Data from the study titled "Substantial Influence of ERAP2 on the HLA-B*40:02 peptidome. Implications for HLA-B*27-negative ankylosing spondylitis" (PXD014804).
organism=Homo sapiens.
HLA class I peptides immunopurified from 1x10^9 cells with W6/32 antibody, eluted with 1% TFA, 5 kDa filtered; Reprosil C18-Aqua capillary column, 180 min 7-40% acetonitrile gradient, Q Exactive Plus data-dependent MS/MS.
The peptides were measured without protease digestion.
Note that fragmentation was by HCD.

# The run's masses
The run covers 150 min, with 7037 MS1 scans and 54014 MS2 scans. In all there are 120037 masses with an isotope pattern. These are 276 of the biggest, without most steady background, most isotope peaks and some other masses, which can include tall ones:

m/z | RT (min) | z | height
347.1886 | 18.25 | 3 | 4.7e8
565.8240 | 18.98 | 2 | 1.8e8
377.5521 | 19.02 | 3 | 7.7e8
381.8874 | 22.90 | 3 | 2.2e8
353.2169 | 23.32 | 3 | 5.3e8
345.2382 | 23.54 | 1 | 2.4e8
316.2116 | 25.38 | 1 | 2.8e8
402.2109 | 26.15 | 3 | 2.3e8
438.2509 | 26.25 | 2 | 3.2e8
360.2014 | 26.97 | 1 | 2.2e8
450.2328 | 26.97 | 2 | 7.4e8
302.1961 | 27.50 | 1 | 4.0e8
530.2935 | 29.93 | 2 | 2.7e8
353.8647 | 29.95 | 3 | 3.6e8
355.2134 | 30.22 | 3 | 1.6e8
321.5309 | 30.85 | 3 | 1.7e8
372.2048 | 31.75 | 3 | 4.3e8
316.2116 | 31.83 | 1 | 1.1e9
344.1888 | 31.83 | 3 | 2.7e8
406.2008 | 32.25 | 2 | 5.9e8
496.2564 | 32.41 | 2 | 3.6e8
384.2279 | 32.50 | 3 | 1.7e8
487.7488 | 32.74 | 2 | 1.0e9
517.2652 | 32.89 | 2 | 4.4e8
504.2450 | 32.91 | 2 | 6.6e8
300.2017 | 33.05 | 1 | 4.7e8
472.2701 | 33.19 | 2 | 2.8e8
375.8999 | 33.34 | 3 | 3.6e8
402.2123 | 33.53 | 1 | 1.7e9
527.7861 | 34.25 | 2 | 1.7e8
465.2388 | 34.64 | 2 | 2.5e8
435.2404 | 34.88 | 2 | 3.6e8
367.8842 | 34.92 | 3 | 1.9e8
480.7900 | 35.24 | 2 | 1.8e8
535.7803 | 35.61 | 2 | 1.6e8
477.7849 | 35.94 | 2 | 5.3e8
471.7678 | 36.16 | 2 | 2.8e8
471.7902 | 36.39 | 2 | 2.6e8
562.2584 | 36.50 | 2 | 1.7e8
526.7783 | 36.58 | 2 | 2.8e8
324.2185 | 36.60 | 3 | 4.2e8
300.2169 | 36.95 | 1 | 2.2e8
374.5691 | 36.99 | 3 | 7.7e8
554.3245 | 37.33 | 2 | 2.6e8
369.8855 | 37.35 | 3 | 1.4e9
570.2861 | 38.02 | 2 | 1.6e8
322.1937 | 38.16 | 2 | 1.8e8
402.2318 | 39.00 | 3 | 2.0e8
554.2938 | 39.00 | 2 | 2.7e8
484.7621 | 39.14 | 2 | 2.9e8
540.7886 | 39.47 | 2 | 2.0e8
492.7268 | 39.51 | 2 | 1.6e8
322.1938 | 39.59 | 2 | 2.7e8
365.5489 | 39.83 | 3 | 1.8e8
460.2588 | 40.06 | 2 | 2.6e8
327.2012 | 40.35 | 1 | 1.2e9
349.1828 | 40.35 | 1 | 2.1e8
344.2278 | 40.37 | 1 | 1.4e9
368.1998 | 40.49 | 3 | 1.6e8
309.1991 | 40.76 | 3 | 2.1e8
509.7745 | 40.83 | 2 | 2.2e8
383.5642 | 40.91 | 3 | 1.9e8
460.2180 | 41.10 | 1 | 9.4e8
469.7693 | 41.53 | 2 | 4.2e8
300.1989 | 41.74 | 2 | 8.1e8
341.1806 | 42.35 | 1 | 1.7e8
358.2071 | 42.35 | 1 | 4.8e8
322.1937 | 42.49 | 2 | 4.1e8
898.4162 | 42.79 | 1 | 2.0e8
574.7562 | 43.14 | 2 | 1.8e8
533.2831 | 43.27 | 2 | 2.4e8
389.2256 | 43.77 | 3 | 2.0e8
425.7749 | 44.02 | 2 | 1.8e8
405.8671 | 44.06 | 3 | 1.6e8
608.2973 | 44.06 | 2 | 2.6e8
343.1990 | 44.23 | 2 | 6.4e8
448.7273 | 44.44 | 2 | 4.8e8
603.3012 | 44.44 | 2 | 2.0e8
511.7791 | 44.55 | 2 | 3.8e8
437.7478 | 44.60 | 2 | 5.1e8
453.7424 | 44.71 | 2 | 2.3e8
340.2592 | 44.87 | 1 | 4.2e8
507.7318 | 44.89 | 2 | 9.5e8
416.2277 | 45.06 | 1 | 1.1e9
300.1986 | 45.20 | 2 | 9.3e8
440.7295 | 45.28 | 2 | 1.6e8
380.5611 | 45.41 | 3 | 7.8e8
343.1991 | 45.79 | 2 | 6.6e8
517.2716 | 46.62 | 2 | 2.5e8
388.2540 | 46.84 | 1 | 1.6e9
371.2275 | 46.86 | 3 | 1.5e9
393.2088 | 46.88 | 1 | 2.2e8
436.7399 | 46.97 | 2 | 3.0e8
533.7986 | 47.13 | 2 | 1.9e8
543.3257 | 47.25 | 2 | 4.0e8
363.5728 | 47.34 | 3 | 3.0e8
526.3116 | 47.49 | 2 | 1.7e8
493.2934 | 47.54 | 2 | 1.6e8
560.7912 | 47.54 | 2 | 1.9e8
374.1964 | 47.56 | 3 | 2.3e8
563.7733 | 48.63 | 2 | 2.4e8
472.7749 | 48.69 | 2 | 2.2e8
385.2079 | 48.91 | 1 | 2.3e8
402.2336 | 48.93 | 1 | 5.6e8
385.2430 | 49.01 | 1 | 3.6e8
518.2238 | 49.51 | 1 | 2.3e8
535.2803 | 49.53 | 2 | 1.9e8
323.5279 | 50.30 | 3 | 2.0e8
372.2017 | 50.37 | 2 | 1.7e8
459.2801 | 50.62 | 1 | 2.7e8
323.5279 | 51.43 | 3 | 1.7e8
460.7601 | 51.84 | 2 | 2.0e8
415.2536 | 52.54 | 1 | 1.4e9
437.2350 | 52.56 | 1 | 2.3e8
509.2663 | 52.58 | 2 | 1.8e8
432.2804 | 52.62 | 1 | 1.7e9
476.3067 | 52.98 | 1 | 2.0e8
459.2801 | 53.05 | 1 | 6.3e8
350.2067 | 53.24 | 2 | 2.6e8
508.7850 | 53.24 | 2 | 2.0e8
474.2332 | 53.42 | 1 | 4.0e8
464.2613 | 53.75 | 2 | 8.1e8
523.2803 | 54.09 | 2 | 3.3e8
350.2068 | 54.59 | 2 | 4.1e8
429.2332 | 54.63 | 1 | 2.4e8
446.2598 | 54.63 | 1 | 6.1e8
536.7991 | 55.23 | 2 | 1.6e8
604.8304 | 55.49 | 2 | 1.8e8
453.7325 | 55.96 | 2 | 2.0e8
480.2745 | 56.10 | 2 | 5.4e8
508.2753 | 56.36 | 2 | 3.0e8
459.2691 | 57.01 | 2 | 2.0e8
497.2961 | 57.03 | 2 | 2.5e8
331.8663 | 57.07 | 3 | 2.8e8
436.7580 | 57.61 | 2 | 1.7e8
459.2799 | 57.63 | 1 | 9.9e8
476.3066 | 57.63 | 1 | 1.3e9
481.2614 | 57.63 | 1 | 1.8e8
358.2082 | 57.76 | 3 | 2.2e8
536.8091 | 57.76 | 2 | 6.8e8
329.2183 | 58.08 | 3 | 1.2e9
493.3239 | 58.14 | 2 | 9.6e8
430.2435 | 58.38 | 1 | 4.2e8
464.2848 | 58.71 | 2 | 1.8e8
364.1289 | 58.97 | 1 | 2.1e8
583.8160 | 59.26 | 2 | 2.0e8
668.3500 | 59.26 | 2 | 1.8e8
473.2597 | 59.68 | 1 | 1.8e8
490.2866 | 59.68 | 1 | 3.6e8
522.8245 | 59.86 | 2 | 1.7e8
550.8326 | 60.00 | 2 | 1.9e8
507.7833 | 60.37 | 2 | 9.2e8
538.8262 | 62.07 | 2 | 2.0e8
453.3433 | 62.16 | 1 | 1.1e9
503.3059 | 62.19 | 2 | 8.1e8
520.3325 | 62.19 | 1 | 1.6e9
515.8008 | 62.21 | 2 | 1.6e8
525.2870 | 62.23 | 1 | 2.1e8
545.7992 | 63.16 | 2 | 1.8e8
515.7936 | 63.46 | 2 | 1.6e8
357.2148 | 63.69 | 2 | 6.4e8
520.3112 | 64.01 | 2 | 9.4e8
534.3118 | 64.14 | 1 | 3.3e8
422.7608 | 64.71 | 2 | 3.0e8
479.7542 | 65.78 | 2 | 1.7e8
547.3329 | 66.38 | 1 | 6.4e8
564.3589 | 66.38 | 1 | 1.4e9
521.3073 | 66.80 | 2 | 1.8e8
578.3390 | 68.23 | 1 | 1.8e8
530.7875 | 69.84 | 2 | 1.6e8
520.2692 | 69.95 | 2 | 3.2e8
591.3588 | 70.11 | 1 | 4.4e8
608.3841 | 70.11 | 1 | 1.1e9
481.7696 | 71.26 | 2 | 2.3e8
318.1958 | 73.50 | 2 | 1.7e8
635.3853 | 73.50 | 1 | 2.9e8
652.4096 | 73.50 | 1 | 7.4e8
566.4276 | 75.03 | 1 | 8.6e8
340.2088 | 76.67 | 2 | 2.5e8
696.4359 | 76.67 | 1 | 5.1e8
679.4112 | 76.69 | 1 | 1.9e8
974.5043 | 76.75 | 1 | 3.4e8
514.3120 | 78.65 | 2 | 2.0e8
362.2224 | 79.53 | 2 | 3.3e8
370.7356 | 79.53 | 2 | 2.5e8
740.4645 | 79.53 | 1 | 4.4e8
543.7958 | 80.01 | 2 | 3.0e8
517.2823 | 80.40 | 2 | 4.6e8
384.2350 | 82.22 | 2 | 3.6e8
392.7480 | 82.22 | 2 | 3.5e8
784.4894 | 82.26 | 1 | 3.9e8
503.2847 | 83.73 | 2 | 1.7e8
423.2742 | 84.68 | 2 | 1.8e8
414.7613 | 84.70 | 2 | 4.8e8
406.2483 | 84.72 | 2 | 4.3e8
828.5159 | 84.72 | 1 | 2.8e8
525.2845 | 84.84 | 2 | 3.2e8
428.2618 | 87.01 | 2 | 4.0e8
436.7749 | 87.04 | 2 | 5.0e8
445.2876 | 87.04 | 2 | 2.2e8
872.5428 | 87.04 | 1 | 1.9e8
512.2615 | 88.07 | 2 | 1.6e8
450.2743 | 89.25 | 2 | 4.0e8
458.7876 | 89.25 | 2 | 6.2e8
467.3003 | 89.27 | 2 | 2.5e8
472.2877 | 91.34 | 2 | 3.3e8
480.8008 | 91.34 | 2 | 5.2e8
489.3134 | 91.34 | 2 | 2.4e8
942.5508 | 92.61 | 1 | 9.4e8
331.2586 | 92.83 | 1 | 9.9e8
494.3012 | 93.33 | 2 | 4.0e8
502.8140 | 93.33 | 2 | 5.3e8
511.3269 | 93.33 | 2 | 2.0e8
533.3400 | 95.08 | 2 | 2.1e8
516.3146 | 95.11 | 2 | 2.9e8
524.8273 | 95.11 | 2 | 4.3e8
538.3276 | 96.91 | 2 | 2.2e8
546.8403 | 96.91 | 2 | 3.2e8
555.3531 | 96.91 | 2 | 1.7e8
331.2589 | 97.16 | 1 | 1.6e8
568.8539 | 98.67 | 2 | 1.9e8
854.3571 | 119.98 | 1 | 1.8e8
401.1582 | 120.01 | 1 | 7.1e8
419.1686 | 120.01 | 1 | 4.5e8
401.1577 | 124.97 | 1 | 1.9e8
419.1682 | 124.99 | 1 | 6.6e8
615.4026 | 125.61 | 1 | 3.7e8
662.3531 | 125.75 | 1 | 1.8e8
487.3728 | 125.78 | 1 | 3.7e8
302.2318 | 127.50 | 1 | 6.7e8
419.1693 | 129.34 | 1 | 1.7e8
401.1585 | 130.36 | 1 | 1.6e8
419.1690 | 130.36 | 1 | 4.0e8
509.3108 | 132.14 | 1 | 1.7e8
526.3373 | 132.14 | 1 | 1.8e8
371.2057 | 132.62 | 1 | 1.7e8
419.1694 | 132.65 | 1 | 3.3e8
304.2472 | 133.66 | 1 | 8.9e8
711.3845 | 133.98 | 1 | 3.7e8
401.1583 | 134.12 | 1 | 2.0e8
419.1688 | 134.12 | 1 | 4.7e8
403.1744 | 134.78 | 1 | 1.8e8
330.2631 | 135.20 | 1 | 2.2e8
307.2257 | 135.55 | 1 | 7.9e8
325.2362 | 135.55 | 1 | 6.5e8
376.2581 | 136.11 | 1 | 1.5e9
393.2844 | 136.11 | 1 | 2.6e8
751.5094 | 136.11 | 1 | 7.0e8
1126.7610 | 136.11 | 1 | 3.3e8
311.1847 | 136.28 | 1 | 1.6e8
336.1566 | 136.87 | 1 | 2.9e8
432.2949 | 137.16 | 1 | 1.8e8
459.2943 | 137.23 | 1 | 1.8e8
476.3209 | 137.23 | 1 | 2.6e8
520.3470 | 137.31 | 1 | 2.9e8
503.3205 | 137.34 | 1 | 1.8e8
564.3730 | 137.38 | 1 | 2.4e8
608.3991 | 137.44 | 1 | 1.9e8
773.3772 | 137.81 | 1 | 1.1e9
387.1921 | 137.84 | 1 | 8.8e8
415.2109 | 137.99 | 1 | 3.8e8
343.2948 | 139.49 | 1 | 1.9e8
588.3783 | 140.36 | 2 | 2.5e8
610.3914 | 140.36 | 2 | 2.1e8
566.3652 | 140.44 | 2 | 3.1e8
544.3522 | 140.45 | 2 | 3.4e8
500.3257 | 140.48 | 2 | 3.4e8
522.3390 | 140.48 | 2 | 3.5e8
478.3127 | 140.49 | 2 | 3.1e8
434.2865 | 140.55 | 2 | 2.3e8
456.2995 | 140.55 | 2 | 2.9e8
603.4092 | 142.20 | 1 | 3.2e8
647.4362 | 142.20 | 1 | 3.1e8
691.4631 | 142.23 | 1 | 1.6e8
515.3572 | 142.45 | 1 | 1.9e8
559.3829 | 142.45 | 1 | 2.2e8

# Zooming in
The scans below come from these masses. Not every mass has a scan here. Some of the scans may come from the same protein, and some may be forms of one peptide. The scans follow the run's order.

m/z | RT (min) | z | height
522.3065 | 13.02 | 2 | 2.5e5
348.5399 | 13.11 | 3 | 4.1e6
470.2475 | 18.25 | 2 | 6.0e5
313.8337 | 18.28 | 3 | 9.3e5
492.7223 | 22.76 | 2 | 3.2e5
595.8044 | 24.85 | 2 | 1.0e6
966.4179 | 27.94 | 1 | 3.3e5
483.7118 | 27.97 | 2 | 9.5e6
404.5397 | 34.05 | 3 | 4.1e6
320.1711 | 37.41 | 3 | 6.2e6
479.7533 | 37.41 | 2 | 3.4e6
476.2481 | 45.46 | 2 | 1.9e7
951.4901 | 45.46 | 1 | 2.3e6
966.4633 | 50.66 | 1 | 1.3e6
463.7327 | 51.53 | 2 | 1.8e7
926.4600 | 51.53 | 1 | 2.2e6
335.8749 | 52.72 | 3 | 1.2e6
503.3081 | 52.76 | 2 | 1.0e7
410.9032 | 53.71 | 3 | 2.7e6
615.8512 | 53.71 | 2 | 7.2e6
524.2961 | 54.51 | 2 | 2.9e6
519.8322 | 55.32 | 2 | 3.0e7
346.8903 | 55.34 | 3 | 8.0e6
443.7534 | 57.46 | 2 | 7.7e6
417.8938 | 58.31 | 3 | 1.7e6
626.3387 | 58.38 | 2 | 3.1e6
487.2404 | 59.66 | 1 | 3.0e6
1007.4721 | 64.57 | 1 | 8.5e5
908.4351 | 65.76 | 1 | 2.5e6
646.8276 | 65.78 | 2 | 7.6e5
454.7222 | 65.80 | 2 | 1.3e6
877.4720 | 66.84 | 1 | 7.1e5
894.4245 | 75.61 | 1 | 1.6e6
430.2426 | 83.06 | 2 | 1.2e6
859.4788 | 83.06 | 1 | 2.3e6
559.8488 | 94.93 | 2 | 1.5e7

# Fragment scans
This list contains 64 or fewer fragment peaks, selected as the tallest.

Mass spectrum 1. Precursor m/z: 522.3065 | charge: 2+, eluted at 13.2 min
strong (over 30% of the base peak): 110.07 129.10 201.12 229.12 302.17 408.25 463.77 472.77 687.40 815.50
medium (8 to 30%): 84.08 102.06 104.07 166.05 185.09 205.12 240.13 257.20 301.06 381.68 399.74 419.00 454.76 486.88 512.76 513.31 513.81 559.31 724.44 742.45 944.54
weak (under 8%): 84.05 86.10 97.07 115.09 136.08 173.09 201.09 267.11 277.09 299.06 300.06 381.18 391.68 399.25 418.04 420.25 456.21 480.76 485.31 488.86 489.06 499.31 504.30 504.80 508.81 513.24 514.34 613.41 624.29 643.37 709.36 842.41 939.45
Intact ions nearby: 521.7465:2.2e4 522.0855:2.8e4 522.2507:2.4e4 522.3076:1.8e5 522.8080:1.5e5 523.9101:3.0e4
What each peak is: Imm-E-H2O = 84.05 | Imm-K-NH3 = 84.08 | Imm-E = 102.06 | int. PS = 185.09 | a_2 = 201.12 | y_2 = 205.12 | b_2 = 229.12 | int. KK = 257.20 | y_3 = 302.17 | y_7-H2O 2+ = 399.25 | y_7-NH3 2+ = 399.74 | y_7 2+ = 408.25 | b_7 2+ = 420.25 | b_8-H2O 2+ = 454.76 | b_8 2+ = 463.77 | y_8 2+ = 472.77 | b_4 = 485.31 | int. EKKK = 514.34 | y_5 = 559.31 | y_6 = 687.40 | b_6-H2O = 724.44 | b_6 = 742.45 | y_7 = 815.50 | y_8 = 944.54
Sequence: VEKKKEPSV
Confidence: very strong, 99%
Competing matches: none

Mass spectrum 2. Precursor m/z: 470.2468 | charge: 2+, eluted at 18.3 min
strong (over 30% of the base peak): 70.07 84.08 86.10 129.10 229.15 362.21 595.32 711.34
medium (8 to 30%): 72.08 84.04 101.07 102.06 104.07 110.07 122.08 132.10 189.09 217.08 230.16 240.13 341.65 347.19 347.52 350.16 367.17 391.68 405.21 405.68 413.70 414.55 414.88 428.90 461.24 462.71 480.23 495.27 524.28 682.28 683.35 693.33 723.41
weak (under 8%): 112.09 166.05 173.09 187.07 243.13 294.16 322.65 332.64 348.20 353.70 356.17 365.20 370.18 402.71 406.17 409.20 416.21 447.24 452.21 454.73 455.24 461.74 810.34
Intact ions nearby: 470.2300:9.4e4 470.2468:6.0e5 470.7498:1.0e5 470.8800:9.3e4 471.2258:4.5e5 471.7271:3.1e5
What each peak is: Imm-P = 70.07 | Imm-E-H2O = 84.04 | Imm-K-NH3 = 84.08 | Imm-L/I = 86.10 | Imm-E = 102.06 | Imm-H = 110.07 | y_1 = 132.10 | a_2 = 189.09 | b_2 = 217.08 | y_2 = 229.15 | y_7-NH3 2+ = 353.70 | b_7 2+ = 356.17 | y_7 2+ = 362.21 | int. AGTH = 367.17 | b_4 = 416.21 | precursor-H2O 2+ = 461.24 | precursor-NH3 2+ = 461.74 | y_5 = 524.28 | y_6 = 595.32 | a_7 = 683.35 | b_7-H2O = 693.33 | b_7 = 711.34 | y_7 = 723.41
Sequence: SEKAGTHPL
Confidence: very strong, 99%
Competing matches: none

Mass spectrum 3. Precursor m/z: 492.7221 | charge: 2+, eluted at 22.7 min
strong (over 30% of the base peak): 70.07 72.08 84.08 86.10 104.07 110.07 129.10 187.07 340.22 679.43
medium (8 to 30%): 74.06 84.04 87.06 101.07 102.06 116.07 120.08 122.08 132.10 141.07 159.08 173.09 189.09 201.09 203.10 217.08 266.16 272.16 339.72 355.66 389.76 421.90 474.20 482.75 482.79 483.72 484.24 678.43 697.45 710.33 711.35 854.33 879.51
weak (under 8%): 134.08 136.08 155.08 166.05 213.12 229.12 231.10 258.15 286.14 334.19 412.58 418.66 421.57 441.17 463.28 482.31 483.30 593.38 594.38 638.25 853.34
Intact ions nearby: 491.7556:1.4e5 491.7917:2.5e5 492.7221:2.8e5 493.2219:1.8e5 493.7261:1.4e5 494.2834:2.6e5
What each peak is: no ion series assigned
Sequence: none found

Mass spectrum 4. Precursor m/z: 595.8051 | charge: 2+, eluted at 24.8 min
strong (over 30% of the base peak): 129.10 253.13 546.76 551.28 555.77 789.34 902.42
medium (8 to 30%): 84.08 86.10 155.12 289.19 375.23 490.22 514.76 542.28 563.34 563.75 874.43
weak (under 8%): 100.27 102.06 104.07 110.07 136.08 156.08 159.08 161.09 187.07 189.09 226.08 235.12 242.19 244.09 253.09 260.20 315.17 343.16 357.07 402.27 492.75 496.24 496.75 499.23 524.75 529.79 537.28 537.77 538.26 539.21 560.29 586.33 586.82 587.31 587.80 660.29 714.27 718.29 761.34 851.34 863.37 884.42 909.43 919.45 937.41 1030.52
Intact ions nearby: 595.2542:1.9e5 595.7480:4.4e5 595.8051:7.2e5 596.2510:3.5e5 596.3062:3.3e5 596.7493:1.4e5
What each peak is: Imm-K-NH3 = 84.08 | Imm-L/I = 86.10 | Imm-E = 102.06 | y_2 = 161.09 | y_3 = 289.19 | y_4 = 402.27 | b_10-H2O 2+ = 542.28 | b_10 2+ = 551.28 | b_6 = 660.29 | a_7 = 761.34 | b_7 = 789.34 | a_8 = 874.43 | b_8-H2O = 884.42 | b_8 = 902.42 | b_9 = 1030.52
Sequence: REASSEELKAA
Confidence: very strong, 99%
Competing matches: none

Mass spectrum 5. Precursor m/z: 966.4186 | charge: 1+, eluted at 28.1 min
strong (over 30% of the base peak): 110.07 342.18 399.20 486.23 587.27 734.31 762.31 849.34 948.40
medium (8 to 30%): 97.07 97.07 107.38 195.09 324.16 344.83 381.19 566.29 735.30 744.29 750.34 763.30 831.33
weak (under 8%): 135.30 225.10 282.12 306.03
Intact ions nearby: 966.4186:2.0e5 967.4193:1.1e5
What each peak is: Imm-H = 110.07 | int. GH = 195.09 | int. HS = 225.10 | int. SGH = 282.12 | y_3-H2O = 324.16 | y_3 = 342.18 | y_4-H2O = 381.19 | y_4 = 399.20 | y_5 = 486.23 | y_6 = 587.27 | a_7 = 734.31 | b_7-H2O = 744.29 | y_7 = 750.34 | b_7 = 762.31 | b_8-H2O = 831.33 | b_8 = 849.34 | precursor-H2O = 948.40
Sequence: SEYTSGHSV
Confidence: very strong, 99%
Competing matches: none

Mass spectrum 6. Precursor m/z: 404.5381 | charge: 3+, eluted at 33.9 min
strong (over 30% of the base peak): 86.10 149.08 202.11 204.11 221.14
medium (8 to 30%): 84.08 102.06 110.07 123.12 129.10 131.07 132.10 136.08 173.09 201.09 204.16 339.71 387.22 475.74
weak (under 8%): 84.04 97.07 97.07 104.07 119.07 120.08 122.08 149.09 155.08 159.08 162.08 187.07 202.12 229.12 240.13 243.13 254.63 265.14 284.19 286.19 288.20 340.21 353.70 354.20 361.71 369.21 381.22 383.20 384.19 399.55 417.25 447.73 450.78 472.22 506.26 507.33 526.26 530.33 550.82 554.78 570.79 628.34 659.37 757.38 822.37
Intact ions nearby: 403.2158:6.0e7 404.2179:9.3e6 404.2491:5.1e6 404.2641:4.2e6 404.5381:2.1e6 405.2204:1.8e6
What each peak is: no ion series assigned
Sequence: unidentified

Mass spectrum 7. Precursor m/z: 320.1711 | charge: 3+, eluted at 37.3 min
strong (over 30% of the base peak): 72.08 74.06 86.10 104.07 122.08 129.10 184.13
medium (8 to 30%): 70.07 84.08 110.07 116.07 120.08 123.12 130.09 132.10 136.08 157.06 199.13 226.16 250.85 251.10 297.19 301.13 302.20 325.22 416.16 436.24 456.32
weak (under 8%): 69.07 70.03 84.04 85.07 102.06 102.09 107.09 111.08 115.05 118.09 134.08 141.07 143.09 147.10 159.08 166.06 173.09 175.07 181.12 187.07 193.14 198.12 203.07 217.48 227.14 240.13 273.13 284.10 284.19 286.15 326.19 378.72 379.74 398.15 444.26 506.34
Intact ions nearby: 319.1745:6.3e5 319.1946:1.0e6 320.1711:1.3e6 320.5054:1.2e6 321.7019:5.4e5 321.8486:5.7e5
What each peak is: Imm-P = 70.07 | Imm-V = 72.08 | Imm-K-NH3 = 84.08 | Imm-L/I = 86.10 | Imm-H = 110.07 | y_1 = 132.10 | Imm-Y = 136.08 | a_2 = 175.07 | b_2 = 203.07 | y_5 2+ = 297.19 | int. PKV = 325.22 | y_6 2+ = 378.72 | int. DYH = 416.16 | y_7 2+ = 436.24 | y_4 = 456.32
Sequence: SDYHPKVL
Confidence: very strong, 99%
Competing matches: none

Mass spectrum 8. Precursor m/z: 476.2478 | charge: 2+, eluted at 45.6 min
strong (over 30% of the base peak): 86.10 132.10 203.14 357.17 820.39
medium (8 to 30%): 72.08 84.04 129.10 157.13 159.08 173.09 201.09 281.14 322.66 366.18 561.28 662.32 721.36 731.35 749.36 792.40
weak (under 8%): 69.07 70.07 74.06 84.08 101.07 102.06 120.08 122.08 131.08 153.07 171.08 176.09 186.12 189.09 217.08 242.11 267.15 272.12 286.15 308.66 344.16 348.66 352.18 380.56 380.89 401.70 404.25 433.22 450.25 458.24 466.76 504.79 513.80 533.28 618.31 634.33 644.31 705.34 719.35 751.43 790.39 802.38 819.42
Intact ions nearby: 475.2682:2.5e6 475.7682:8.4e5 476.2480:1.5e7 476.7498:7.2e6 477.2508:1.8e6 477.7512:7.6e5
What each peak is: Imm-T = 74.06 | Imm-E-H2O = 84.04 | Imm-L/I = 86.10 | Imm-Q = 101.07 | Imm-E = 102.06 | Imm-F = 120.08 | int. SA-CO = 131.08 | y_1 = 132.10 | int. SA = 159.08 | int. TS-H2O = 171.08 | int. TS = 189.09 | y_2 = 203.14 | b_4 2+ = 281.14 | b_2 = 286.15 | b_5-H2O 2+ = 322.66 | b_6-H2O 2+ = 366.18 | b_7-H2O 2+ = 401.70 | b_3 = 433.22 | a_4 = 533.28 | b_4 = 561.28 | a_5 = 634.33 | b_5-H2O = 644.31 | b_5 = 662.32 | a_6 = 721.36 | b_6-H2O = 731.35 | b_6 = 749.36 | a_7 = 792.40 | b_7-H2O = 802.38 | b_7 = 820.39
Sequence: REFQTSAI
Confidence: very strong, 99%
Competing matches: none

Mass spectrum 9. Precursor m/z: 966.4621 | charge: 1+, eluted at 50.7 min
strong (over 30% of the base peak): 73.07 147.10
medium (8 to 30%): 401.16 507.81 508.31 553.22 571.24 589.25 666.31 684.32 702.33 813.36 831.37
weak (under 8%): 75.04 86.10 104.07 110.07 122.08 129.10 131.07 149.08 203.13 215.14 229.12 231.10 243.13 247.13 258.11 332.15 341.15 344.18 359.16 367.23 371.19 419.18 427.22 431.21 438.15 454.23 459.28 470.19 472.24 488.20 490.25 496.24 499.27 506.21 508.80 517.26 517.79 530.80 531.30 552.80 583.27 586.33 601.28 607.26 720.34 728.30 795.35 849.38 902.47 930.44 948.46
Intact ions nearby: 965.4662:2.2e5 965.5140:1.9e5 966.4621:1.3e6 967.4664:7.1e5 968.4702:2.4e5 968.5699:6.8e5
What each peak is: Imm-L/I = 86.10 | y_2-H2O = 229.12 | b_2 = 231.10 | y_2 = 247.13 | b_3 = 332.15 | int. TLE = 344.18 | b_4-H2O = 401.16 | b_4 = 419.18 | int. STLE = 431.21 | b_5-H2O = 488.20 | b_5 = 506.21 | b_6-H2O = 589.25 | b_6 = 607.26 | b_7-H2O = 702.33 | b_7 = 720.34 | b_8-H2O = 831.37 | b_8 = 849.38
Sequence: TETSSTLEV
Confidence: very strong, 99%
Competing matches: none

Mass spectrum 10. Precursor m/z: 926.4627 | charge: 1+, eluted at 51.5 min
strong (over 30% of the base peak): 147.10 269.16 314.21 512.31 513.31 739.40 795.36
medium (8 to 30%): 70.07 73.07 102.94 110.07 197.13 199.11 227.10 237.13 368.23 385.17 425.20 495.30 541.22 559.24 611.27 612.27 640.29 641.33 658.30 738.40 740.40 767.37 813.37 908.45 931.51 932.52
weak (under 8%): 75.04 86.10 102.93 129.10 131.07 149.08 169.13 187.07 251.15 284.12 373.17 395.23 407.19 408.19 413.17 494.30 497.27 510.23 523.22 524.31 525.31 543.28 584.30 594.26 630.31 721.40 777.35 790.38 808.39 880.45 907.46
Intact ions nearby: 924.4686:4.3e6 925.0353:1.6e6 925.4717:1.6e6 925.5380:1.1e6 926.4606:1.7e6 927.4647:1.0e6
What each peak is: Imm-L/I = 86.10 | Imm-H = 110.07 | b_2 = 187.07 | y_2-H2O = 251.15 | y_2 = 269.16 | y_3 = 368.23 | int. EVGS = 373.17 | y_4 = 497.27 | b_6-H2O = 541.22 | b_6 = 559.24 | y_5 = 584.30 | a_7 = 630.31 | b_7-H2O = 640.29 | y_6 = 641.33 | b_7 = 658.30 | y_7 = 740.40 | a_8 = 767.37 | b_8-H2O = 777.35 | b_8 = 795.36 | precursor-H2O = 908.45
Sequence: GEVGSEVHL
Confidence: very strong, 99%
Competing matches: none

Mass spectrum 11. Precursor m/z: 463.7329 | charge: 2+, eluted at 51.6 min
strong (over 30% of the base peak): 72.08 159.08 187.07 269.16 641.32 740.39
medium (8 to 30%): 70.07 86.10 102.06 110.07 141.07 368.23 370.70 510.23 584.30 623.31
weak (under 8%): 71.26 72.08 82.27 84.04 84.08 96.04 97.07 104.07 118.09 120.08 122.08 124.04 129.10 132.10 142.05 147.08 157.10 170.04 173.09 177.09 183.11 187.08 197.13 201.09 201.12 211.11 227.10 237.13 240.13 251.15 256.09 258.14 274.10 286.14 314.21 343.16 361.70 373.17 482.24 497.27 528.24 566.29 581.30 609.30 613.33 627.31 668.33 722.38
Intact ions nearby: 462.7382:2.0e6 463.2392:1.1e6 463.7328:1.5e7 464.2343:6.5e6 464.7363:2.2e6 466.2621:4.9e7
The same neutral mass as scan 10, at another charge and at about the same time. Recurring here: that scan's b_2, y_2, y_3, y_4, y_5, y_6 and y_7.
What each peak is: Imm-V = 72.08 | Imm-E-H2O = 84.04 | Imm-L/I = 86.10 | Imm-E = 102.06 | Imm-H = 110.07 | int. VG-CO = 129.10 | y_1 = 132.10 | int. VG = 157.10 | a_2 = 159.08 | b_2 = 187.07 | int. VH = 237.13 | y_4-H2O 2+ = 240.13 | y_2-H2O = 251.15 | int. GSE-H2O = 256.09 | a_3 = 258.14 | y_2 = 269.16 | int. GSE = 274.10 | b_3 = 286.14 | b_4 = 343.16 | y_7-H2O 2+ = 361.70 | y_3 = 368.23 | y_7 2+ = 370.70 | int. EVGS = 373.17 | y_4 = 497.27 | y_5-H2O = 566.29 | y_5 = 584.30 | y_6-H2O = 623.31 | y_6 = 641.32 | y_7-H2O = 722.38 | y_7 = 740.39
Sequence: GEVGSEVHL
Confidence: very strong, 99%
Competing matches: none

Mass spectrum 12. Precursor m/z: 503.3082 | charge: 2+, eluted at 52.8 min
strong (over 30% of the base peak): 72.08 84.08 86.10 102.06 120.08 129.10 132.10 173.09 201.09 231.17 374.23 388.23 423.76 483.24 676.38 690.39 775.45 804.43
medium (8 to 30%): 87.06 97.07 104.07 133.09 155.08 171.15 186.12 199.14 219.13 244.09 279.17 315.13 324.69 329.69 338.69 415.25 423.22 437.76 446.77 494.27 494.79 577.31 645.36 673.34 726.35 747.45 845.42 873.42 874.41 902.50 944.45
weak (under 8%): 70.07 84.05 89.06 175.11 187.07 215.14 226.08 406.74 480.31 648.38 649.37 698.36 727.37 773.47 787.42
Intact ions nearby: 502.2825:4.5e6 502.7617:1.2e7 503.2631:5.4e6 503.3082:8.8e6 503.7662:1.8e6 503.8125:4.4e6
What each peak is: Imm-V = 72.08 | Imm-E-H2O = 84.05 | Imm-K-NH3 = 84.08 | Imm-L/I = 86.10 | Imm-E = 102.06 | y_1 = 132.10 | y_2 = 231.17 | b_5-H2O 2+ = 329.69 | b_5 2+ = 338.69 | b_6 2+ = 388.23 | b_7 2+ = 437.76 | precursor-NH3 2+ = 494.79 | b_4 = 577.31 | a_5 = 648.38 | b_5 = 676.38 | a_6 = 747.45 | b_6 = 775.45
Sequence: REYKVVVL
Confidence: strong, 90%
Competing matches: none

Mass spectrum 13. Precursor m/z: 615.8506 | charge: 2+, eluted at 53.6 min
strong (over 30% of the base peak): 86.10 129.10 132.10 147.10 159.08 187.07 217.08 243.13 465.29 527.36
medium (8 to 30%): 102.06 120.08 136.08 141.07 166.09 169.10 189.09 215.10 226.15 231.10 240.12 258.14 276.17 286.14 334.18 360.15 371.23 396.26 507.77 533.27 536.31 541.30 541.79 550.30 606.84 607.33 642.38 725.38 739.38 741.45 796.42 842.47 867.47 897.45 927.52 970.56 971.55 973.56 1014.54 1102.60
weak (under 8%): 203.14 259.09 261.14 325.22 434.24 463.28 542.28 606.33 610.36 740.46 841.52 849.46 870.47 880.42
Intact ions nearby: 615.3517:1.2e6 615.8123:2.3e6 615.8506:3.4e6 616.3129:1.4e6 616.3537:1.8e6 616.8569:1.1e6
What each peak is: Imm-L/I = 86.10 | Imm-E = 102.06 | y_1 = 132.10 | y_2-H2O = 243.13 | b_2 = 258.14 | y_2 = 261.14 | b_3 = 371.23 | b_9-H2O 2+ = 541.30 | b_9-NH3 2+ = 541.79 | b_9 2+ = 550.30 | precursor-H2O 2+ = 606.84 | b_5-NH3 = 610.36 | b_6 = 740.46 | b_8 = 970.56 | y_8 = 973.56 | y_9 = 1102.60
Sequence: KEIKQLTEEL
Confidence: strong, 95%
Competing matches: KEIQKLETEL, very weak, 5%
More than one sequence is compatible with the scan.

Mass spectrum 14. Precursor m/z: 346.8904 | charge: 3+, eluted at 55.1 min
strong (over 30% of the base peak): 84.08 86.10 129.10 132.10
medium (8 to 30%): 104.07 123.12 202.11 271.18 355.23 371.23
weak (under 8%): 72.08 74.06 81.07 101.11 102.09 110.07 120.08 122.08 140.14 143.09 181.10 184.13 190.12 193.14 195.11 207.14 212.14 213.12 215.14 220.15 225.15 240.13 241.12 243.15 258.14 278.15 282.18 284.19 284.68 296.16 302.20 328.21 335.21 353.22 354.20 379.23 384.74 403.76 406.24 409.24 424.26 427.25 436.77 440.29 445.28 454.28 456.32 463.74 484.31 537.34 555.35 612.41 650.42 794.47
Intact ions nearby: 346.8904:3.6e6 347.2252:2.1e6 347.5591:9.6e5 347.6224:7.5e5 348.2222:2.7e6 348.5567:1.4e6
What each peak is: Imm-T = 74.06 | Imm-K-NH3 = 84.08 | Imm-L/I = 86.10 | a_1 = 101.11 | y_1 = 132.10 | int. PP = 195.11 | y_2-H2O = 215.14 | b_2-H2O = 240.13 | b_2-NH3 = 241.12 | b_2 = 258.14 | int. PPT-H2O = 278.15 | int. PPT = 296.16 | b_3-H2O = 353.22 | b_3-NH3 = 354.20 | b_6 2+ = 355.23 | b_3 = 371.23 | b_7 2+ = 403.76 | y_4-H2O = 409.24 | int. KPPT = 424.26 | y_4 = 427.25 | b_8-H2O 2+ = 445.28 | b_8 2+ = 454.28 | a_4 = 456.32 | b_4 = 484.31 | y_5-H2O = 537.34 | y_5 = 555.35 | b_5 = 612.41 | y_6-H2O = 650.42
Sequence: KELIKPPTI
Confidence: very strong, 99%
Competing matches: none

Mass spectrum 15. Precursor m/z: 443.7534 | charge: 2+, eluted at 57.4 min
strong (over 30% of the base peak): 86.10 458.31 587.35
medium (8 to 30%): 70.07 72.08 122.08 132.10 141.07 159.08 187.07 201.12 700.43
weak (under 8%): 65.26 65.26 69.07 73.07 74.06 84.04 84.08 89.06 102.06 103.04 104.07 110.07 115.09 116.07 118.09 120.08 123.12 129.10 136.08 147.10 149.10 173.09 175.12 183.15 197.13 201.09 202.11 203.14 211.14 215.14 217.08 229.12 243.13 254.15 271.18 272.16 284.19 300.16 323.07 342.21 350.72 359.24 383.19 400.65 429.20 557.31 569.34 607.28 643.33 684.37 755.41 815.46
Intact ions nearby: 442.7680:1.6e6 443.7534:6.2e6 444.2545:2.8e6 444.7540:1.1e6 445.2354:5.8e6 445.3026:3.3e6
What each peak is: Imm-V = 72.08 | Imm-E-H2O = 84.04 | Imm-L/I = 86.10 | Imm-E = 102.06 | y_1 = 132.10 | a_2 = 159.08 | b_2 = 187.07 | int. DI-CO = 201.12 | y_2 = 203.14 | int. IE-CO = 215.14 | int. DI = 229.12 | int. IE = 243.13 | a_3 = 272.16 | b_3 = 300.16 | y_3-NH3 = 342.21 | y_6 2+ = 350.72 | y_3 = 359.24 | b_4 = 429.20 | y_4 = 458.31 | y_5-H2O = 569.34 | y_5 = 587.35 | b_6 = 684.37 | y_6 = 700.43 | b_7 = 755.41 | y_7 = 815.46
Sequence: ADIEVRAL
Confidence: very strong, 99%
Competing matches: none

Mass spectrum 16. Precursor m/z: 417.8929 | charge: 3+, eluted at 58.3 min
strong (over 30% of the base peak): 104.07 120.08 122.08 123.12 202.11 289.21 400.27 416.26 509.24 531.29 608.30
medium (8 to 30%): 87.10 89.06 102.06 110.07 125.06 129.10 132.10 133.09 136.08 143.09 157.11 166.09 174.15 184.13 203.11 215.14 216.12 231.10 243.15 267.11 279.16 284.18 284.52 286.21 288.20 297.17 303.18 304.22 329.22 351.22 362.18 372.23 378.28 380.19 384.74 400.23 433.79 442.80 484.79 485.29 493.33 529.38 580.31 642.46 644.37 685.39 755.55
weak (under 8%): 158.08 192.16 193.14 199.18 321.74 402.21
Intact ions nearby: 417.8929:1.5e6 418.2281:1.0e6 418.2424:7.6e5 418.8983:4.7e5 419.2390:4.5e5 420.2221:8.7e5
What each peak is: Imm-E = 102.06 | Imm-H = 110.07 | y_1 = 132.10 | b_2 = 267.11 | y_2 = 288.20 | b_3-H2O = 362.18 | b_3 = 380.19 | y_3 = 416.26 | b_4 = 509.24 | y_4 = 531.29 | a_5 = 580.31 | b_5 = 608.30 | y_5 = 644.37
Sequence: HEIEVIDQRL
Confidence: very strong, 99%
Competing matches: none

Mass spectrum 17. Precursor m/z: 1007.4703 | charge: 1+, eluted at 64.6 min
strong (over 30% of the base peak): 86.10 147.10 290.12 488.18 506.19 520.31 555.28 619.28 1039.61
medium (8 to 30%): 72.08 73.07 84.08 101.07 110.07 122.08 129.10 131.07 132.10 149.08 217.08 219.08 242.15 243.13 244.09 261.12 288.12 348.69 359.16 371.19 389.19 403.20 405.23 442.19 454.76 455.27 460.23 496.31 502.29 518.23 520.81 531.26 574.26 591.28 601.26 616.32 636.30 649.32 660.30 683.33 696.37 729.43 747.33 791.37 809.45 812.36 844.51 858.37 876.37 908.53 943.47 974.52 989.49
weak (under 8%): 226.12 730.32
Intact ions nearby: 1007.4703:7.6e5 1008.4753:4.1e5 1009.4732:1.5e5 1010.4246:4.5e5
What each peak is: Imm-L/I = 86.10 | Imm-Q = 101.07 | y_1 = 132.10 | b_2 = 217.08 | y_2-H2O = 243.13 | b_3 = 288.12 | int. AAM(ox) = 290.12 | b_4 = 359.16 | y_3-H2O = 371.19 | int. M(ox)LQ = 389.19 | int. AAM(ox)L = 403.20 | b_5-CH4SO = 442.19 | b_5-H2O = 488.18 | y_4 = 502.29 | b_5 = 506.19 | int. M(ox)LQE = 518.23 | b_6-CH4SO = 555.28 | a_6 = 591.28 | b_6-H2O = 601.26 | b_6 = 619.28 | y_5 = 649.32 | b_7-CH4SO = 683.33 | b_7-NH3 = 730.32 | b_7 = 747.33 | b_8-H2O = 858.37 | b_8 = 876.37 | precursor-CH4SO = 943.47
Sequence: SEAAM(ox)LQEL
Confidence: very strong, 99%
Competing matches: none

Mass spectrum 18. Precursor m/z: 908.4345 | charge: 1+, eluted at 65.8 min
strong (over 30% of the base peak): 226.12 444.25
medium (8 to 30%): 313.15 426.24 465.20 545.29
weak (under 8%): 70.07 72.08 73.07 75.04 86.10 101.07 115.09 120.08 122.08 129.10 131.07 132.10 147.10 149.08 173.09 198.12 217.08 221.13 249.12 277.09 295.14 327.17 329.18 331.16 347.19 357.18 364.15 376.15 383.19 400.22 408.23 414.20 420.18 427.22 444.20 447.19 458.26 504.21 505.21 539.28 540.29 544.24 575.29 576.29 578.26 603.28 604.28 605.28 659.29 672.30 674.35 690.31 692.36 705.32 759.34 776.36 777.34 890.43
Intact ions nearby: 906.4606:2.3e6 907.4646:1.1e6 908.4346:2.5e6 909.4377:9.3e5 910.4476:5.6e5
What each peak is: Imm-P = 70.07 | Imm-L/I = 86.10 | Imm-Q = 101.07 | Imm-F = 120.08 | y_1 = 132.10 | int. PQ-CO = 198.12 | b_2 = 217.08 | int. FT-CO = 221.13 | int. PQ = 226.12 | int. FT = 249.12 | int. PQS-H2O = 295.14 | int. PQS = 313.15 | int. TPQ = 327.17 | y_3-H2O = 329.18 | y_3 = 347.19 | b_3 = 364.15 | int. TPQS = 414.20 | y_4-H2O = 426.24 | y_4-NH3 = 427.22 | y_4 = 444.25 | b_4-H2O = 447.19 | b_4 = 465.20 | b_5-H2O = 544.24 | y_5 = 545.29 | b_6-H2O = 672.30 | y_6-H2O = 674.35 | b_6 = 690.31 | y_6 = 692.36 | b_7-H2O = 759.34 | b_7 = 777.34 | precursor-H2O = 890.43
Sequence: SEFTPQSI
Confidence: very strong, 99%
Competing matches: none

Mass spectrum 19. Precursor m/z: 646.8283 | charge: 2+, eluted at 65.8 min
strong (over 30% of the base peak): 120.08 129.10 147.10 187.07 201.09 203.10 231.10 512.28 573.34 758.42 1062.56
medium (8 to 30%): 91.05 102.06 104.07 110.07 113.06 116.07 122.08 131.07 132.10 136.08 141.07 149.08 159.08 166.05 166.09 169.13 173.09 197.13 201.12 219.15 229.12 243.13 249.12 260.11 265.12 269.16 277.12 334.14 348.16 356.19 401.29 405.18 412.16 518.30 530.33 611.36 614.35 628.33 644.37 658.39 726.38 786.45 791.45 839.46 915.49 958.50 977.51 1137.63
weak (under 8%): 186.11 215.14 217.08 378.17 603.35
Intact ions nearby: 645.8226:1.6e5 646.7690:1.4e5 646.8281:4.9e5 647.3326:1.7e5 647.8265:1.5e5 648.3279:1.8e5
What each peak is: Imm-E = 102.06 | Imm-F = 120.08 | y_1 = 132.10 | a_2 = 203.10 | b_2 = 231.10 | b_3 = 378.17 | y_3 = 401.29 | int. FEQ = 405.18 | y_4 = 530.33 | y_5 = 658.39 | y_6 = 786.45 | y_7 = 915.49 | y_8 = 1062.56
Sequence: TEFEQQERLL
Confidence: very strong, 99%
Competing matches: none

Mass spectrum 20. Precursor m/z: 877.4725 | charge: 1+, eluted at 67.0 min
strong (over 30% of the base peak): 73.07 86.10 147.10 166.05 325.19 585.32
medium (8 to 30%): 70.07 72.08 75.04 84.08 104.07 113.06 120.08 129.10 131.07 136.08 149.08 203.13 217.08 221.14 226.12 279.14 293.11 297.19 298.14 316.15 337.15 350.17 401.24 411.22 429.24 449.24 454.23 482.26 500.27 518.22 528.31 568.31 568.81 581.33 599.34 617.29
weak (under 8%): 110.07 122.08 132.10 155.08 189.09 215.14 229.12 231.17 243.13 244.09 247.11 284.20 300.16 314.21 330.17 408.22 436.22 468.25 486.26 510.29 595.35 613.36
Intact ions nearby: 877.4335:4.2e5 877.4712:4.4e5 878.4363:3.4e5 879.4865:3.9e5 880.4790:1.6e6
What each peak is: Imm-V = 72.08 | Imm-L/I = 86.10 | y_1 = 166.05 | y_2-CH4SO = 215.14 | y_2 = 279.14 | int. IVA = 284.20 | int. TIV = 314.21 | b_3 = 316.15 | int. DTI = 330.17 | y_3 = 350.17 | a_4 = 401.24 | b_4-H2O = 411.22 | b_4 = 429.24 | y_4 = 449.24 | b_5-H2O = 510.29 | b_5 = 528.31 | b_6-H2O = 581.33 | b_6 = 599.34
Sequence: VDTIVAIM(ox)
Confidence: weak, 45%
Competing matches: LDSLVAIM(ox), weak, 40%
More than one sequence is compatible with the scan.

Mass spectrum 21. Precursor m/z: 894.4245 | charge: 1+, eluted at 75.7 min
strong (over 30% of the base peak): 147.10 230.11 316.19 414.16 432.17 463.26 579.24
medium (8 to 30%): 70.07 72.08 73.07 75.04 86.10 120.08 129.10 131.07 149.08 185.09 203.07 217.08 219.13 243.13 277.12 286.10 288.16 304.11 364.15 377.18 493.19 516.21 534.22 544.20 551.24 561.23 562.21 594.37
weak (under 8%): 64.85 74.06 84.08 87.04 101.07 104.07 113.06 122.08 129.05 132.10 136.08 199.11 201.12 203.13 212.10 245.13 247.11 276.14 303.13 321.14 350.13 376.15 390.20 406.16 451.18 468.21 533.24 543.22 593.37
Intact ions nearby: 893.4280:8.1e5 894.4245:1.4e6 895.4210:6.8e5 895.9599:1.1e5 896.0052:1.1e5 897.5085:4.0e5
What each peak is: Imm-P = 70.07 | Imm-T = 74.06 | Imm-L/I = 86.10 | Imm-Q = 101.07 | Imm-F = 120.08 | y_1 = 132.10 | int. PS = 185.09 | y_2-H2O = 201.12 | b_2 = 203.07 | int. TQ-H2O = 212.10 | int. DT = 217.08 | y_2 = 219.13 | int. TQ = 230.11 | int. FP = 245.13 | int. QF = 276.14 | b_3 = 304.11 | y_3 = 316.19 | int. TQF = 377.18 | b_4-H2O = 414.16 | b_4 = 432.17 | y_4 = 463.26 | a_5 = 551.24 | b_5-H2O = 561.23 | b_5-NH3 = 562.21 | b_5 = 579.24
Sequence: SDTQFPSL
Confidence: very strong, 99%
Competing matches: none

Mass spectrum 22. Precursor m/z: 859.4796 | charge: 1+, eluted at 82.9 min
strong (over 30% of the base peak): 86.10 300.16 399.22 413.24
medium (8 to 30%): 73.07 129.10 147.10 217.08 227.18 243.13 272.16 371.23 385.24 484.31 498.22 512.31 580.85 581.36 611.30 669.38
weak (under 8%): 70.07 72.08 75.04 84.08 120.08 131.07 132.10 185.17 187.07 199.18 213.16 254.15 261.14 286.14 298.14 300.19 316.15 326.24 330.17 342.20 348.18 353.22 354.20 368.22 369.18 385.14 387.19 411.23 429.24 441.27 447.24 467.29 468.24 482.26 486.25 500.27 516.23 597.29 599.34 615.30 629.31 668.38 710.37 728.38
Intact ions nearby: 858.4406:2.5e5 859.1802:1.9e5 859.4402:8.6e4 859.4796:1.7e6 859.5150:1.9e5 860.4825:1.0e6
What each peak is: Imm-V = 72.08 | Imm-L/I = 86.10 | y_1 = 132.10 | int. IV-CO = 185.17 | b_2 = 187.07 | int. II-CO = 199.18 | int. IV = 213.16 | int. SE = 217.08 | int. II = 227.18 | y_2-H2O = 243.13 | y_2 = 261.14 | a_3 = 272.16 | int. VSE-H2O = 298.14 | b_3 = 300.16 | int. VSE = 316.15 | int. IIV = 326.24 | y_3-H2O = 330.17 | int. DII = 342.20 | y_3 = 348.18 | a_4 = 385.24 | b_4 = 413.24 | y_4-H2O = 429.24 | int. DIIV = 441.27 | y_4 = 447.24 | a_5 = 484.31 | b_5 = 512.31 | b_6 = 599.34 | b_7-H2O = 710.37 | b_7 = 728.38
Sequence: ADIIVSEL
Confidence: strong, 95%
Competing matches: none

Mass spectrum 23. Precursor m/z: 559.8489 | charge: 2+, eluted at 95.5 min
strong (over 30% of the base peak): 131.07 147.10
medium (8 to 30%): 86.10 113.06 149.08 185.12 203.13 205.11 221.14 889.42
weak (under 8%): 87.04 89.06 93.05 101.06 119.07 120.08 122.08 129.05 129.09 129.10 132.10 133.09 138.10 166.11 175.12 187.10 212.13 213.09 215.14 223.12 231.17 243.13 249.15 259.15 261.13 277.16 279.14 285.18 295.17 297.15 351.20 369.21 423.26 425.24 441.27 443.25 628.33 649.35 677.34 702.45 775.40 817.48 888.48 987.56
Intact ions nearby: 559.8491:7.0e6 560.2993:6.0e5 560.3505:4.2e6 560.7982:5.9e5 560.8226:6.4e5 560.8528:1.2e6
What each peak is: no ion series assigned
Sequence: unassigned

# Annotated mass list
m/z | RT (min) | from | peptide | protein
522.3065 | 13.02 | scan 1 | VEKKKEPSV | HDGFL2
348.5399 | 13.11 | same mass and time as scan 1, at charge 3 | VEKKKEPSV | HDGFL2
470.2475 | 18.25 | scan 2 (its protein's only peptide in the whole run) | SEKAGTHPL | SLAMF1 (rests on one peptide)
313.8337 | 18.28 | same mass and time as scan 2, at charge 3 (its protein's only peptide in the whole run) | SEKAGTHPL | SLAMF1 (rests on one peptide)
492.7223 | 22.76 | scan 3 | no label | -
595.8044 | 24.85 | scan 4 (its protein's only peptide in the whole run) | REASSEELKAA | DNAJC11 (rests on one peptide)
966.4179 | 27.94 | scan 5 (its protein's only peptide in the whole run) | SEYTSGHSV | ZNF711 (rests on one peptide)
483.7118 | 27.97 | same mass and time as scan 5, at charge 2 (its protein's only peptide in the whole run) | SEYTSGHSV | ZNF711 (rests on one peptide)
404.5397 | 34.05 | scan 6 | no label | -
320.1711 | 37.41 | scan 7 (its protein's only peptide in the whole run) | SDYHPKVL | TBC1D31 (rests on one peptide)
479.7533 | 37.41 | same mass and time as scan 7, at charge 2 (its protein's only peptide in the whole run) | SDYHPKVL | TBC1D31 (rests on one peptide)
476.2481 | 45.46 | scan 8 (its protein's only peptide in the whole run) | REFQTSAI | ATP5MC3 (rests on one peptide)
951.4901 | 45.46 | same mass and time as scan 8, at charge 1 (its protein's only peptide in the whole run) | REFQTSAI | ATP5MC3 (rests on one peptide)
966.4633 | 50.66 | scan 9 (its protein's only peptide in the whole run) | TETSSTLEV | STRBP (rests on one peptide)
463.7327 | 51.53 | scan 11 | GEVGSEVHL | CLSPN
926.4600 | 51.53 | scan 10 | GEVGSEVHL | CLSPN
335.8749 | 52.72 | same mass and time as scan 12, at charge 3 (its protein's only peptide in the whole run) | REYKVVVL | RAP2A (or a close relative) (rests on one peptide)
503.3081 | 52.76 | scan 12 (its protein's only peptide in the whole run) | REYKVVVL | RAP2A (or a close relative) (rests on one peptide)
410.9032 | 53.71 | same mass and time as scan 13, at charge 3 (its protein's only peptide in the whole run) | KEIKQLTEEL | BATF (rests on one peptide)
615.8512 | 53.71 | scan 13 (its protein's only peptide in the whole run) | KEIKQLTEEL | BATF (rests on one peptide)
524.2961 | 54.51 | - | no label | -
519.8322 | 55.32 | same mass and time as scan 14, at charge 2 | KELIKPPTI | AP3M1 (or a close relative)
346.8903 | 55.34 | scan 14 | KELIKPPTI | AP3M1 (or a close relative)
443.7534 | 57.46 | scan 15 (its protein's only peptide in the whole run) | ADIEVRAL | GTPBP3 (rests on one peptide)
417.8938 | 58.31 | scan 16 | HEIEVIDQRL | YEATS2
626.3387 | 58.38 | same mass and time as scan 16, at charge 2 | HEIEVIDQRL | YEATS2
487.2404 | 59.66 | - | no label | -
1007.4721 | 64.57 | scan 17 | SEAAM(ox)LQEL | PRMT5
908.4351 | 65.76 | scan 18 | SEFTPQSI | AHCTF1
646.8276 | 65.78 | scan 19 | TEFEQQERLL | SPDL1
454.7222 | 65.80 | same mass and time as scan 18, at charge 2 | SEFTPQSI | AHCTF1
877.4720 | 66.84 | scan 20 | VDTIVAIM(ox) (only a guess) | -
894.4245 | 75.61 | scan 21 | SDTQFPSL | CDV3
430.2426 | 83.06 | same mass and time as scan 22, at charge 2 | ADIIVSEL | PRMT5
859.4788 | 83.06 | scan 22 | ADIIVSEL | PRMT5
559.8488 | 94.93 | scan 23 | no label | -

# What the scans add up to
- Scans 17 and 22: 2 peptides of Protein arginine N-methyltransferase 5 (PRMT5, O14744). These scans cover residues 103-111 and 429-436 of its 637 residues.